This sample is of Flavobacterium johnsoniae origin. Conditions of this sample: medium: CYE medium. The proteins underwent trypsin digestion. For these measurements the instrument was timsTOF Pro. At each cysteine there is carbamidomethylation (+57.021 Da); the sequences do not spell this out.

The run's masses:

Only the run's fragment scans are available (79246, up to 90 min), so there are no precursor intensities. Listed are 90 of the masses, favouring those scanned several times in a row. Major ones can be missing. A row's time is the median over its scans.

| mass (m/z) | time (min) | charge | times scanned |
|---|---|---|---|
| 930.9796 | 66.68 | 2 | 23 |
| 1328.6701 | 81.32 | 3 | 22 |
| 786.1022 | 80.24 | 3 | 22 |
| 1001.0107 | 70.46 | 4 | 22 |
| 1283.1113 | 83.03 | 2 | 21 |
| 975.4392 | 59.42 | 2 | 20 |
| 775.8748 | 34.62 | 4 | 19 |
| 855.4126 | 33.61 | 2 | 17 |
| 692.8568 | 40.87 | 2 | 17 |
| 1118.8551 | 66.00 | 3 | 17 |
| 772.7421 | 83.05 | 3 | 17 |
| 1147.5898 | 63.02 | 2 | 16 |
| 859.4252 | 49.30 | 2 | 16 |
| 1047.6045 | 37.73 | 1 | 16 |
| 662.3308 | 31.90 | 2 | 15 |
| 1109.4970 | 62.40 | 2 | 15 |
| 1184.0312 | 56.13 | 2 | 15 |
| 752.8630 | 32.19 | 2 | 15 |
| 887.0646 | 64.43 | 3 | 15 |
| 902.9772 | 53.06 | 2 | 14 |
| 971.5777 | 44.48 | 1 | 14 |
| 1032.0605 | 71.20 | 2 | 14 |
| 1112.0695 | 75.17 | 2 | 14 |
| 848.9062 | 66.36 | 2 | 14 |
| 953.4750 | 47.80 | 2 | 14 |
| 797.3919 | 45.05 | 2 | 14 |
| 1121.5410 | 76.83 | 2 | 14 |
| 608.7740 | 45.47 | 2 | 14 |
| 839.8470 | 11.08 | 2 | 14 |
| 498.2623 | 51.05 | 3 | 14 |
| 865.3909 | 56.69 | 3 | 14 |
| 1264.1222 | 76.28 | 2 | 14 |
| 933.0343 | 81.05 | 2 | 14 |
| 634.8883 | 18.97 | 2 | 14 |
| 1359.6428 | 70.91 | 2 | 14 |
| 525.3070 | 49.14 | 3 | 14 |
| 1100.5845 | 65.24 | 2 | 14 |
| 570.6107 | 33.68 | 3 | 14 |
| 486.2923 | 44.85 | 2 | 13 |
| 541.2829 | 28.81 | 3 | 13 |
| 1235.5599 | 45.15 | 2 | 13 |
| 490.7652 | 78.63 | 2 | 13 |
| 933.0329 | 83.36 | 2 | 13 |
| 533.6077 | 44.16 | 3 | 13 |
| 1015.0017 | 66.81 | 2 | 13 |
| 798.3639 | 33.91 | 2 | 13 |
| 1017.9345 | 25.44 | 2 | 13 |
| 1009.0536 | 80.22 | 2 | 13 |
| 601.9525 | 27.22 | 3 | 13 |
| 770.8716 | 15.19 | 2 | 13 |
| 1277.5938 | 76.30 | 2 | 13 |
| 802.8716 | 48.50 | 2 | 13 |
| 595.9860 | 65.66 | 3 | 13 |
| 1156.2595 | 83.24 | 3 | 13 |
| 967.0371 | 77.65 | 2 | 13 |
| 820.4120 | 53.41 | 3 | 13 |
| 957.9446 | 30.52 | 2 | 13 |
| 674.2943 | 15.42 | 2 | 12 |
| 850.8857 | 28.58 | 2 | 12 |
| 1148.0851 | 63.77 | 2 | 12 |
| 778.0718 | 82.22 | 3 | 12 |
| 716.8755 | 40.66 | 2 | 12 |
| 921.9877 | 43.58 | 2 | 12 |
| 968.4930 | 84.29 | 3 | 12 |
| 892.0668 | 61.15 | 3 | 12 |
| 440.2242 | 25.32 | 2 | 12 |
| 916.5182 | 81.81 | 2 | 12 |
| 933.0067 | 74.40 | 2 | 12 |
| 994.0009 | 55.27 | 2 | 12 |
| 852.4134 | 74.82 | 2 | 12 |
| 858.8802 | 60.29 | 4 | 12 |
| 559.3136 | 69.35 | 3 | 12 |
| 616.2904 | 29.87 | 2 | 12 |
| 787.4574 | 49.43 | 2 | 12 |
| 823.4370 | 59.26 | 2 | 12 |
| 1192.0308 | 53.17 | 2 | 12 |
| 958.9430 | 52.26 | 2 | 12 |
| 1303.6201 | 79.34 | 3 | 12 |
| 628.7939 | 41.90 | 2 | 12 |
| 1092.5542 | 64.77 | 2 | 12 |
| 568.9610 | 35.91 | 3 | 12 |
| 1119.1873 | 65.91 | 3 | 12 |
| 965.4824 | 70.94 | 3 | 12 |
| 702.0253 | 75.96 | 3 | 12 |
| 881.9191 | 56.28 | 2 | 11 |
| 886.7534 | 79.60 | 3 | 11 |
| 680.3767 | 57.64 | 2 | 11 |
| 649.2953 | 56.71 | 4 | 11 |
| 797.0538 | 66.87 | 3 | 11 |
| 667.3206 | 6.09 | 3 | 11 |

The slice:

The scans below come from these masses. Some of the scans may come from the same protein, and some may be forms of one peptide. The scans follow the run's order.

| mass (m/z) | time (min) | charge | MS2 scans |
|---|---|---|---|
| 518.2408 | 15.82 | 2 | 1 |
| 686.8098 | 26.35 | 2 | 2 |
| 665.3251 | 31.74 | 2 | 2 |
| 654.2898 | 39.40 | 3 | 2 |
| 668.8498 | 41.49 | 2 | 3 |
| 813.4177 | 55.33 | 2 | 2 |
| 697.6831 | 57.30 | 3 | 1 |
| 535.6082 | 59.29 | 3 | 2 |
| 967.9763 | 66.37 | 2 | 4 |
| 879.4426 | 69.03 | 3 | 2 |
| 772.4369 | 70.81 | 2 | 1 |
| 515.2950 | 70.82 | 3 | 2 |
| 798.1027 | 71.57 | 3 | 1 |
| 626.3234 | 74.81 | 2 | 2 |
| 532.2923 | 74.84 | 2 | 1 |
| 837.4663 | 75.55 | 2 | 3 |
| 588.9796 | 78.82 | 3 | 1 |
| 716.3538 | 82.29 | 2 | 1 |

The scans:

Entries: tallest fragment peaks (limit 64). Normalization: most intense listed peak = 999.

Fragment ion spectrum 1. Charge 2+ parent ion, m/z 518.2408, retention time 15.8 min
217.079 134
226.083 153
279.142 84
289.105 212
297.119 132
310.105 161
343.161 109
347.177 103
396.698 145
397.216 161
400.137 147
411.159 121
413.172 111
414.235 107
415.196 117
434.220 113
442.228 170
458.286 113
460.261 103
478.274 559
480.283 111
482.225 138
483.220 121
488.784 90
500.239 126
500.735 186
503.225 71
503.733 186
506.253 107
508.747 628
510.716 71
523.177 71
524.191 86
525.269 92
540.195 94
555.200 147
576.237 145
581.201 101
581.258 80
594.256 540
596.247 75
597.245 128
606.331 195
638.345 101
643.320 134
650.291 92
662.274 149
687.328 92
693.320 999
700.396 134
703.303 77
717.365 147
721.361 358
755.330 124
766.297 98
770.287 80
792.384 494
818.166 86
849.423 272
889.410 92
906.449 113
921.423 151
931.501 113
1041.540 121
Peptide call: NEVVCCVR
Certainty: very high, 99%
Source protein: Male sterility C-terminal domain protein (Fjoh_3741, A5FDG4)
What each peak is: 434.220 = y3; 594.256 = y4; 693.320 = y5; 792.384 = y6; 396.698 = y6^2; 921.423 = y7; 343.161 = b3; 442.228 = b4; 576.237 = y4-18; 226.083 = b2-18; 414.235 = a4

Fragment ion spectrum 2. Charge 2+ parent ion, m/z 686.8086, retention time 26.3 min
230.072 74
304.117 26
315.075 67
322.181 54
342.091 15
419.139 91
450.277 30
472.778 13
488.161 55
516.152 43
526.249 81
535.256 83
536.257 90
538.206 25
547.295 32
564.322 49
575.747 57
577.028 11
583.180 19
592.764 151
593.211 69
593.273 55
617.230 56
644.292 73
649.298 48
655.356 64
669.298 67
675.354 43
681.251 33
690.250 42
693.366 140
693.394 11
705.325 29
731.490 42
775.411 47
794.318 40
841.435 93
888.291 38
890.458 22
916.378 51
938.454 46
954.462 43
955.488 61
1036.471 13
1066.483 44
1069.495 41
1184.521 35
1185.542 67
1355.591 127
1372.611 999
Peptide call: STDDNFENKFR
Certainty: very high, 99%
Source protein: Probable protein-translocating porin PorT (SAMN05444388_101475, A0A1M6QV27)
What each peak is: 322.181 = y2; 450.277 = y3; 564.322 = y4; 693.366 = y5; 954.462 = y7; 1069.495 = y8; 535.256 = y8^2; 1184.521 = y9; 592.764 = y9^2; 304.117 = b3; 419.139 = b4; 547.295 = y4-17; 675.354 = y5-18; 526.249 = y8-18^2; 516.152 = b5-17; 1372.611 = prec

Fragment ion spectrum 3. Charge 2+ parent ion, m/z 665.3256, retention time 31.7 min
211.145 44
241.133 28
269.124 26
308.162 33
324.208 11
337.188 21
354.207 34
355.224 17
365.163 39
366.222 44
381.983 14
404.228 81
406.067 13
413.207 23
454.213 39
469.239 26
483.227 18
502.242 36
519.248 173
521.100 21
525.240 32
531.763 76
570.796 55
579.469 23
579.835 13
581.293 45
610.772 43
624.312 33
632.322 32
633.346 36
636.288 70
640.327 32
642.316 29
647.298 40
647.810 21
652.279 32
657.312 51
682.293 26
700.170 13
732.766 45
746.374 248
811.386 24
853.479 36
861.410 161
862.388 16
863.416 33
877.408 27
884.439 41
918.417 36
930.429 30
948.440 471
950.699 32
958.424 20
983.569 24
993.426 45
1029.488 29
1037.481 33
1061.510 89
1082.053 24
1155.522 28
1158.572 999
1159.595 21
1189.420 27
Peptide call: GNPLSDNIDTQR
Certainty: very high, 99%
Source protein: Phosphoglycerol transferase MdoB (SAMN05444388_1256, A0A1M6Y1X4)
What each peak is: 404.228 = y3; 519.248 = y4; 746.374 = y6; 861.410 = y7; 948.440 = y8; 1061.510 = y9; 1158.572 = y10; 269.124 = b3; 469.239 = b5; 811.386 = b8; 1155.522 = b11; 930.429 = y8-18; 570.796 = y10-18^2; 241.133 = a3; 640.327 = int. PLSDNI

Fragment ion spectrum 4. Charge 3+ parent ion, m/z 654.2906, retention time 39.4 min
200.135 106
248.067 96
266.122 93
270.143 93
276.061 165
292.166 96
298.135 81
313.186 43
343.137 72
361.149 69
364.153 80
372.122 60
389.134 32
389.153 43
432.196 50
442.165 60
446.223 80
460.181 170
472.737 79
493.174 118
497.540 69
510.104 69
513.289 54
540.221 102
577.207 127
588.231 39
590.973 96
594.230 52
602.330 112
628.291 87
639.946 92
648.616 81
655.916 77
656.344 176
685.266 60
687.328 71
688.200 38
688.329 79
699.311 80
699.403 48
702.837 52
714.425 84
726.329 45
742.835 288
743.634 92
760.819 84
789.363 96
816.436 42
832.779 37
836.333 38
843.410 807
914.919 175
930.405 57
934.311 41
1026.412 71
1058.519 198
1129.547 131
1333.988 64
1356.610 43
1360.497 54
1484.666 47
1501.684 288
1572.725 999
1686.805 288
Peptide call: N(+0.98)CLAQDEANDDLYYKK
Certainty: very high, 99%
Source protein: Quinol:cytochrome c oxidoreductase quinone-binding subunit 2 (SAMN05444388_101276, A0A1M6RC66)
What each peak is: 714.425 = y5; 472.737 = y7^2; 1058.519 = y8; 1129.547 = y9; 687.328 = y11^2; 1501.684 = y12; 1572.725 = y13; 843.410 = y14^2; 276.061 = b2; 389.153 = b3; 460.181 = b4; 1356.610 = y11-17; 1484.666 = y12-17; 742.835 = y12-17^2; 914.919 = y15-17^2; 372.122 = b3-17; 685.266 = b6-18; 248.067 = a2; 361.149 = a3; 432.196 = a4; 648.616 = prec-17^3; 292.166 = int. YK; 313.186 = int. LAQ

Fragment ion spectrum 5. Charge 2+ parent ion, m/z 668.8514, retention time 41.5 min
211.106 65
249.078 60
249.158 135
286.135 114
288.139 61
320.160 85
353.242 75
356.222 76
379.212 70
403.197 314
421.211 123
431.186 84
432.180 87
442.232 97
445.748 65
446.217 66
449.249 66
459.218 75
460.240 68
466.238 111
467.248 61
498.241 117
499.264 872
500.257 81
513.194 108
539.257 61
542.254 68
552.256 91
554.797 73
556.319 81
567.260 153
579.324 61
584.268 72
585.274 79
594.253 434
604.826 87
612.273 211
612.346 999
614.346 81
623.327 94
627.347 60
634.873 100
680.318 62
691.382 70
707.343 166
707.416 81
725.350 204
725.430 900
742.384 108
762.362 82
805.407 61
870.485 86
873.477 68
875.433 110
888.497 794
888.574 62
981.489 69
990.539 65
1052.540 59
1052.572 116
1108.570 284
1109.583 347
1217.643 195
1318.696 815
Peptide call: EVGYYIIGHASK
Certainty: very high, 99%
Source protein: Glucosylceramidase (SAMN05444388_101367, A0A1M5GEC4)
What each peak is: 499.264 = y5; 612.346 = y6; 725.430 = y7; 888.497 = y8; 1108.570 = y10; 554.797 = y10^2; 286.135 = b3; 612.273 = b5; 725.350 = b6; 707.416 = y7-18; 870.485 = y8-18; 211.106 = b2-18; 431.186 = b4-18; 594.253 = b5-18; 707.343 = b6-18; 584.268 = a5; 320.160 = int. VGY; 379.212 = int. IGHA; 1109.583 = y10 M+1

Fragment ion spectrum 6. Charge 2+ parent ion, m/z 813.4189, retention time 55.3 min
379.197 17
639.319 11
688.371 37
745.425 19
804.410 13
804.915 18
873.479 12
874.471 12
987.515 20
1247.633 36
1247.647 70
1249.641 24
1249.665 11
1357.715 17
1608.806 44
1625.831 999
Peptide call: QKDYKPLNYDSVR
Certainty: low, 55%
Source protein: Uncharacterized protein (SAMN05444388_10469, A0A1M5M769), if the peptide is right
What each peak is: 639.319 = y5; 873.479 = b7; 987.515 = b8; 804.410 = prec-18^2; 804.915 = prec-17^2; 1625.831 = prec

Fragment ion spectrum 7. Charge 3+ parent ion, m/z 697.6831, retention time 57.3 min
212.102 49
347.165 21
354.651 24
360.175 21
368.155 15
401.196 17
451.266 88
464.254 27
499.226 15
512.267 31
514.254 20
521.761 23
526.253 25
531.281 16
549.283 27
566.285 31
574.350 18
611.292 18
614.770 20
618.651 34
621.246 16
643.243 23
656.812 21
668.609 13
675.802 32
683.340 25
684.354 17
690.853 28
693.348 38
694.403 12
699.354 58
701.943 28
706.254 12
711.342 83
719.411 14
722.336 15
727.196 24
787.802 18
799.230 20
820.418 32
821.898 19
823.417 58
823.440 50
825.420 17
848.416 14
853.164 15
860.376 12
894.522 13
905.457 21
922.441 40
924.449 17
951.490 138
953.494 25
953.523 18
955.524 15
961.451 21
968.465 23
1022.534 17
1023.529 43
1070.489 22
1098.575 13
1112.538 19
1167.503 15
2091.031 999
Peptide call: RDLYYPNFAQEKDYLR
Certainty: high, 90%
Source protein: Probable protein-translocating porin PorT (SAMN05444388_101475, A0A1M6QV27)
What each peak is: 451.266 = y3; 566.285 = y4; 823.440 = y6; 951.490 = y7; 1022.534 = y8; 690.853 = y11^2; 711.342 = b5; 922.441 = b7; 693.348 = b5-18; 347.165 = b5-18^2; 526.253 = b8-18^2; 2091.031 = prec

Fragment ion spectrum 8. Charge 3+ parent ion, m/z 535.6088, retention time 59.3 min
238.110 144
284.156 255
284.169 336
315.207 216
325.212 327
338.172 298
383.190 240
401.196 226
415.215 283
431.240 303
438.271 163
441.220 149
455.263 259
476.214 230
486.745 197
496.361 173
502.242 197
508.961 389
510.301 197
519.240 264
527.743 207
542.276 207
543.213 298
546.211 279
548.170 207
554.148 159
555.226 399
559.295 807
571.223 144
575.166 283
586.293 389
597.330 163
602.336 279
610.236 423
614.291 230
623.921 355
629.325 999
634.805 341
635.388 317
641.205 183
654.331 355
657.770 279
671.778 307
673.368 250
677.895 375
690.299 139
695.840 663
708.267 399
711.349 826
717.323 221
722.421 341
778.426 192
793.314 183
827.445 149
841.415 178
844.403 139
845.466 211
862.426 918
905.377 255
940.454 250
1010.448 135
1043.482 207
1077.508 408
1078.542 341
Peptide call: TIAELSQTMAQFHK
Certainty: very high, 99%
Source protein: Phospholipid/cholesterol/gamma-HCH transport system substrate-binding protein (SAMN05444388_10254, A0A1M5IDS1)
What each peak is: 284.169 = y2; 431.240 = y3; 559.295 = y4; 862.426 = y7; 1077.508 = y9; 695.840 = y12^2; 415.215 = b4; 542.276 = y4-17; 844.403 = y7-18

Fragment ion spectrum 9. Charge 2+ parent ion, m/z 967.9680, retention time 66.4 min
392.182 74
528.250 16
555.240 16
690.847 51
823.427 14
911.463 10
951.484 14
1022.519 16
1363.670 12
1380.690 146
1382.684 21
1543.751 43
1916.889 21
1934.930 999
Relative to scan 7, this peptide measures about 156.11 Da lighter. Recurring here: that scan's y6, y7, y8 and y11^2. Shifted by that mass: that scan's b5 to 555.240 (b4 here).
Peptide call: DLYYPNFAQEKDYLR
Certainty: high, 90%
Source protein: Probable protein-translocating porin PorT (SAMN05444388_101475, A0A1M6QV27)
What each peak is: 823.427 = y6; 951.484 = y7; 1022.519 = y8; 1380.690 = y11; 690.847 = y11^2; 1543.751 = y12; 392.182 = b3; 555.240 = b4; 1363.670 = y11-17; 1934.930 = prec

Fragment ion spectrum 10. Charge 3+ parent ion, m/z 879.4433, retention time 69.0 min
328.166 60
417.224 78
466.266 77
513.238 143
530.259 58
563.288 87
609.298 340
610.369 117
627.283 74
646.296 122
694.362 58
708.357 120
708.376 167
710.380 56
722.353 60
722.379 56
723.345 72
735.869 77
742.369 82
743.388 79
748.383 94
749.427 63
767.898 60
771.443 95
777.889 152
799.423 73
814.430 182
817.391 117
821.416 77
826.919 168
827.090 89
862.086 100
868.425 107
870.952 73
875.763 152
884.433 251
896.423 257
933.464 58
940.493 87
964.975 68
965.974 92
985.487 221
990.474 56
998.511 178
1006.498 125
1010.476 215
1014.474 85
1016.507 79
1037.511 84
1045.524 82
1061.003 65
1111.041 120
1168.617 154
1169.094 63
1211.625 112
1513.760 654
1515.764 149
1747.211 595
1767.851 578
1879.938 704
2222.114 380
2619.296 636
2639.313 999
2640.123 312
Peptide call: ASGSLNNILDTNKGQINGMVSNFNK
Certainty: high, 90%
Source protein: Phospholipid/cholesterol/gamma-HCH transport system substrate-binding protein (SAMN05444388_10254, A0A1M5IDS1)
What each peak is: 609.298 = y5; 708.376 = y6; 896.423 = y8; 1010.476 = y9; 1879.938 = y17; 1111.041 = y20^2; 530.259 = b6; 985.487 = b10; 1513.760 = b15; 870.952 = b17^2; 964.975 = b19^2; 646.296 = y12-17^2; 1045.524 = y19-17^2; 513.238 = b6-17; 627.283 = b7-17; 748.383 = b15-18^2

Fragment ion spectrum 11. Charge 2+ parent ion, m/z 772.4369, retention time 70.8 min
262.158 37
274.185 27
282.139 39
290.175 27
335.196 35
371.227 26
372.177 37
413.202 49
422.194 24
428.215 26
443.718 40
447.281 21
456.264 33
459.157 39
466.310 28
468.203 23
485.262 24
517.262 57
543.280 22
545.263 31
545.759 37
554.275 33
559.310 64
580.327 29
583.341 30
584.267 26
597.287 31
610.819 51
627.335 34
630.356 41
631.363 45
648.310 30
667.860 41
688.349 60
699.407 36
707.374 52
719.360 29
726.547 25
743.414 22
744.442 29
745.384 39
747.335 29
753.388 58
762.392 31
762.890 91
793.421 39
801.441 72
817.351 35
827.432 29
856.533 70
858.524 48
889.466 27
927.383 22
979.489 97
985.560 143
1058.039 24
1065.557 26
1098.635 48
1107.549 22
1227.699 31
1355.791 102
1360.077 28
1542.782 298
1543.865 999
Peptide call: TSKELELLLQDVR
Certainty: very high, 99%
Source protein: Phospholipid/cholesterol/gamma-HCH transport system substrate-binding protein (SAMN05444388_10254, A0A1M5IDS1)
What each peak is: 274.185 = y2; 630.356 = y5; 856.533 = y7; 985.560 = y8; 1098.635 = y9; 1227.699 = y10; 1355.791 = y11; 559.310 = b5; 688.349 = b6; 801.441 = b7; 428.215 = b4-18; 627.335 = b11-17^2; 1543.865 = prec

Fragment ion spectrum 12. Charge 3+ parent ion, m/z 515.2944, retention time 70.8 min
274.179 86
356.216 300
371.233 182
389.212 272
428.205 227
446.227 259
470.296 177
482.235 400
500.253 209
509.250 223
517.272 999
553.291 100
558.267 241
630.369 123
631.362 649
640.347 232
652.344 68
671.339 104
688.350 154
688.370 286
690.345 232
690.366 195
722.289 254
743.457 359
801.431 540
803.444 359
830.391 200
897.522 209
The same neutral mass as scan 11, in a different charge state and at about the same time. The peaks in common include scan 11's b6, b7 and y5.
Peptide call: TSKELELLLQDVR
Certainty: very high, 99%
Source protein: Phospholipid/cholesterol/gamma-HCH transport system substrate-binding protein (SAMN05444388_10254, A0A1M5IDS1)
What each peak is: 389.212 = y3; 517.272 = y4; 630.369 = y5; 446.227 = b4; 688.350 = b6; 801.431 = b7; 500.253 = y4-17; 428.205 = b4-18; 356.216 = int. LEL

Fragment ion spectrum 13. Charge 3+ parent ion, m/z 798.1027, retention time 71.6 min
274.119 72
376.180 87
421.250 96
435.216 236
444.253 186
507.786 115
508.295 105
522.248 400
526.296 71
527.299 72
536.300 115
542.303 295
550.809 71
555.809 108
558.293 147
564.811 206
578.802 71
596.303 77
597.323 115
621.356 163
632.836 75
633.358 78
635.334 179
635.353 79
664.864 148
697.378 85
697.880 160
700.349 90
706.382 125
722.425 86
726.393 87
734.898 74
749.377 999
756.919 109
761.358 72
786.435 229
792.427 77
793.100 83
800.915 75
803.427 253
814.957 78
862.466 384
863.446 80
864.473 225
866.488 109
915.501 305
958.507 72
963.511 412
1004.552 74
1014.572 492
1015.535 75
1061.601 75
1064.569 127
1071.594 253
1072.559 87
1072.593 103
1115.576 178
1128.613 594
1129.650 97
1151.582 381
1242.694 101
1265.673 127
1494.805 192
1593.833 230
Peptide call: TGNIRPYLVGGLSTTLNLSSNSK
Certainty: very high, 99%
Source protein: Probable protein-translocating porin PorT (SAMN05444388_101475, A0A1M6QV27)
What each peak is: 435.216 = y4; 522.248 = y5; 635.334 = y6; 749.377 = y7; 862.466 = y8; 963.511 = y9; 1064.569 = y10; 1151.582 = y11; 632.836 = y12^2; 542.303 = b5; 915.501 = b8; 1014.572 = b9; 507.786 = b9^2; 1071.594 = b10; 536.300 = b10^2; 1128.613 = b11; 564.811 = b11^2; 621.356 = b12^2; 664.864 = b13^2; 527.299 = b10-18^2; 555.809 = b11-18^2; 706.382 = b14-18^2; 756.919 = b15-18^2; 792.427 = prec-17^3; 1072.593 = b10 M+1

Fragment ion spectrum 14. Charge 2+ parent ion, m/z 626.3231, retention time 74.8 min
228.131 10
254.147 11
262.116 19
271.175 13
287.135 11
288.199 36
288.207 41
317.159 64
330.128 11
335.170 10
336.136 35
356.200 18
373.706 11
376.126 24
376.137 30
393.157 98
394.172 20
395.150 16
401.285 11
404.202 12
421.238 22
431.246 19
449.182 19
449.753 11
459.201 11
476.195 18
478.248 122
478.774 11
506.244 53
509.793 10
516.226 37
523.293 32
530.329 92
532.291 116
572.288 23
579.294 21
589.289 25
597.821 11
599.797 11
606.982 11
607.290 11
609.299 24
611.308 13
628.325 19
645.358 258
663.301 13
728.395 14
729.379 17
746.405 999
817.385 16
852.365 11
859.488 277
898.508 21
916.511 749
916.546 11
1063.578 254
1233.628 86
Peptide call: GMFGITDELIR
Certainty: very high, 99%
Source protein: Probable protein-translocating porin PorT (SAMN05444388_101475, A0A1M6QV27)
What each peak is: 288.199 = y2; 401.285 = y3; 530.329 = y4; 645.358 = y5; 746.405 = y6; 373.706 = y6^2; 859.488 = y7; 916.511 = y8; 1063.578 = y9; 532.291 = y9^2; 336.136 = b3; 393.157 = b4; 506.244 = b5; 607.290 = b6; 271.175 = y2-17; 628.325 = y5-17; 728.395 = y6-18; 729.379 = y6-17; 421.238 = y7-18^2; 898.508 = y8-18; 449.753 = y8-18^2; 523.293 = y9-18^2; 478.248 = a5; 579.294 = a6

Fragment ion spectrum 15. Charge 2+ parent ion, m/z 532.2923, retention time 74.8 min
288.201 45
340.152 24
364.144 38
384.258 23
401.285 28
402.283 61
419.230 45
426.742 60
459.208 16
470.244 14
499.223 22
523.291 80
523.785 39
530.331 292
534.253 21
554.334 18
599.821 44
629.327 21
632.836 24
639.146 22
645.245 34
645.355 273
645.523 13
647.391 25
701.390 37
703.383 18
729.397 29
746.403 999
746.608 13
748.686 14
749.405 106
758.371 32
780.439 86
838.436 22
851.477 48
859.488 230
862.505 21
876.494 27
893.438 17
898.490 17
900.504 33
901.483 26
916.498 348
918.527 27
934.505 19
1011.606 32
Against scan 14, the neutral mass is about 188.06 Da lighter. Shared peaks include scan 14's y2, y3, y4, y5, y6, y7 and y8. Moved by the same mass: scan 14's b6 to 419.230 (b4 here).
Peptide call: FGITDELIR
Certainty: very high, 99%
Source protein: Probable protein-translocating porin PorT (SAMN05444388_101475, A0A1M6QV27)
What each peak is: 288.201 = y2; 401.285 = y3; 530.331 = y4; 645.355 = y5; 746.403 = y6; 859.488 = y7; 916.498 = y8; 419.230 = b4; 534.253 = b5; 384.258 = y3-17; 898.490 = y8-18; 758.371 = b7-18; 523.291 = prec-18^2; 523.785 = prec-17^2; 459.208 = int. ITDE

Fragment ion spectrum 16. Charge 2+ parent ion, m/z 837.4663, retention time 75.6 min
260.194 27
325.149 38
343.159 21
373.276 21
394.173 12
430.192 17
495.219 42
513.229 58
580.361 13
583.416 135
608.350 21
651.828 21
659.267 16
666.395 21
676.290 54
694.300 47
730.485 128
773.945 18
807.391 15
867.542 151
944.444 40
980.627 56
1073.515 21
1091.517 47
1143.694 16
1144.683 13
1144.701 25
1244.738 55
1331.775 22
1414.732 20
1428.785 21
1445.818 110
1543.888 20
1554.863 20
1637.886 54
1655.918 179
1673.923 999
Peptide call: EVNSTYIHFPLLLK
Certainty: very high, 99%
Source protein: Probable protein-translocating porin PorT (SAMN05444388_101475, A0A1M6QV27)
What each peak is: 260.194 = y2; 373.276 = y3; 583.416 = y5; 730.485 = y6; 867.542 = y7; 980.627 = y8; 1143.694 = y9; 1244.738 = y10; 1331.775 = y11; 666.395 = y11^2; 1445.818 = y12; 343.159 = b3; 430.192 = b4; 694.300 = b6; 807.391 = b7; 944.444 = b8; 1091.517 = b9; 1414.732 = b12; 1428.785 = y12-17; 325.149 = b3-18; 513.229 = b5-18; 676.290 = b6-18; 1073.515 = b9-18; 1673.923 = prec

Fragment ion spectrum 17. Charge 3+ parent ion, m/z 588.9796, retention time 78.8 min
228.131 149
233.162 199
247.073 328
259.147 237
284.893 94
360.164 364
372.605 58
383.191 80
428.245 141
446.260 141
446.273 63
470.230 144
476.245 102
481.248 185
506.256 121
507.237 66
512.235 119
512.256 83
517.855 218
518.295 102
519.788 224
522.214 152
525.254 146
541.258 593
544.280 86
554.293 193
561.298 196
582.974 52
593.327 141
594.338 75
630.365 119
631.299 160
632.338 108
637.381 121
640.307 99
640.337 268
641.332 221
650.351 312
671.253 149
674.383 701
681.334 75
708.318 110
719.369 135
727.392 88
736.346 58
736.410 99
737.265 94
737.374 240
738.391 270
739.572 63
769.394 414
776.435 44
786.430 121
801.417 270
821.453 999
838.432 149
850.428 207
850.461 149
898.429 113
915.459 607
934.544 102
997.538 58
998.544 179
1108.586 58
Peptide call: KEPDAVQFLSGIFEGK
Certainty: very high, 98%
Source protein: Chorismate synthase (aroC, A5FB38)
What each peak is: 593.327 = y5; 650.351 = y6; 737.374 = y7; 850.461 = y8; 997.538 = y9; 470.230 = b4; 541.258 = b5; 640.337 = b6; 915.459 = b8; 632.338 = y6-18; 719.369 = y7-18; 1108.586 = y10-17; 554.293 = y10-18^2; 898.429 = b8-17; 506.256 = b9-17^2; 582.974 = prec-18^3; 383.191 = int. PDAV

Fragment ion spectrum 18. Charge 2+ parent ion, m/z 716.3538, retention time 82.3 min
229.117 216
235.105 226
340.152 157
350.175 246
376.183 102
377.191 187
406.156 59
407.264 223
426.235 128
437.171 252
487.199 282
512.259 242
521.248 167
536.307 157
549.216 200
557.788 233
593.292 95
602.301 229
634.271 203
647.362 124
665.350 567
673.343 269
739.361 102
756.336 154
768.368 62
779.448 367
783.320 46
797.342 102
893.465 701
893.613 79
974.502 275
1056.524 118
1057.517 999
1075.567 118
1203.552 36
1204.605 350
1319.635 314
Peptide call: IDFYDLEEFLK
Certainty: very high, 99%
Source protein: DUF4393 domain-containing protein (Fjoh_3573, A5FDZ0)
What each peak is: 407.264 = y3; 536.307 = y4; 665.350 = y5; 893.465 = y7; 1056.524 = y8; 602.301 = y9^2; 229.117 = b2; 376.183 = b3; 593.292 = y9-18^2; 521.248 = b4-18; 487.199 = int. DLEE

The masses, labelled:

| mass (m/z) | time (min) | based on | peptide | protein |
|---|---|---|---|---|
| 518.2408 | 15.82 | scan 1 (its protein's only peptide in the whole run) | NEVVCCVR | Male sterility C-terminal domain protein (A5FDG4) (rests on one peptide) |
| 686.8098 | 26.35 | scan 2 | STDDNFENKFR | Probable protein-translocating porin PorT (A0A1M6QV27) |
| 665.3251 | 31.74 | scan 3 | GNPLSDNIDTQR | Phosphoglycerol transferase MdoB (A0A1M6Y1X4) |
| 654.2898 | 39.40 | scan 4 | N(+0.98)CLAQDEANDDLYYKK | Quinol:cytochrome c oxidoreductase quinone-binding subunit 2 (A0A1M6RC66) |
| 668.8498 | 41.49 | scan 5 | EVGYYIIGHASK | Glucosylceramidase (A0A1M5GEC4) |
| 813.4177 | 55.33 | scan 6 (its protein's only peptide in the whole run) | QKDYKPLNYDSVR (uncertain) | Uncharacterized protein (A0A1M5M769), if the peptide is right (rests on one peptide) |
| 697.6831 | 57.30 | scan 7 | RDLYYPNFAQEKDYLR | Probable protein-translocating porin PorT (A0A1M6QV27) |
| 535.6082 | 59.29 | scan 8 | TIAELSQTMAQFHK | Phospholipid/cholesterol/gamma-HCH transport system substrate-binding protein (A0A1M5IDS1) |
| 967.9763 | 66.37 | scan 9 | DLYYPNFAQEKDYLR | Probable protein-translocating porin PorT (A0A1M6QV27) |
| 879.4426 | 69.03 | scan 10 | ASGSLNNILDTNKGQINGMVSNFNK | Phospholipid/cholesterol/gamma-HCH transport system substrate-binding protein (A0A1M5IDS1) |
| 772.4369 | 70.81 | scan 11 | TSKELELLLQDVR | Phospholipid/cholesterol/gamma-HCH transport system substrate-binding protein (A0A1M5IDS1) |
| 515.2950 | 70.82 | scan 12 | TSKELELLLQDVR | Phospholipid/cholesterol/gamma-HCH transport system substrate-binding protein (A0A1M5IDS1) |
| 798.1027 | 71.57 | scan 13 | TGNIRPYLVGGLSTTLNLSSNSK | Probable protein-translocating porin PorT (A0A1M6QV27) |
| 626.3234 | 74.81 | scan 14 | GMFGITDELIR | Probable protein-translocating porin PorT (A0A1M6QV27) |
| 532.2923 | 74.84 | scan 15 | FGITDELIR | Probable protein-translocating porin PorT (A0A1M6QV27) |
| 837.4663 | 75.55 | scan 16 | EVNSTYIHFPLLLK | Probable protein-translocating porin PorT (A0A1M6QV27) |
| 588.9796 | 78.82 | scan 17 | KEPDAVQFLSGIFEGK | aroC |
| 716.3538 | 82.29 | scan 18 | IDFYDLEEFLK | DUF4393 domain-containing protein (A5FDZ0) |

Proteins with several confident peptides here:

- Scans 2, 7, 9, 13, 14, 15 and 16: 7 peptides of Probable protein-translocating porin PorT (SAMN05444388_101475, A0A1M6QV27). These scans cover residues 101-130, 136-169 and 198-208 of its 237 residues.
- Scans 8, 10, 11 and 12: 3 peptides of Phospholipid/cholesterol/gamma-HCH transport system substrate-binding protein (SAMN05444388_10254, A0A1M5IDS1). These scans cover residues 178-216 and 277-289 of its 321 residues.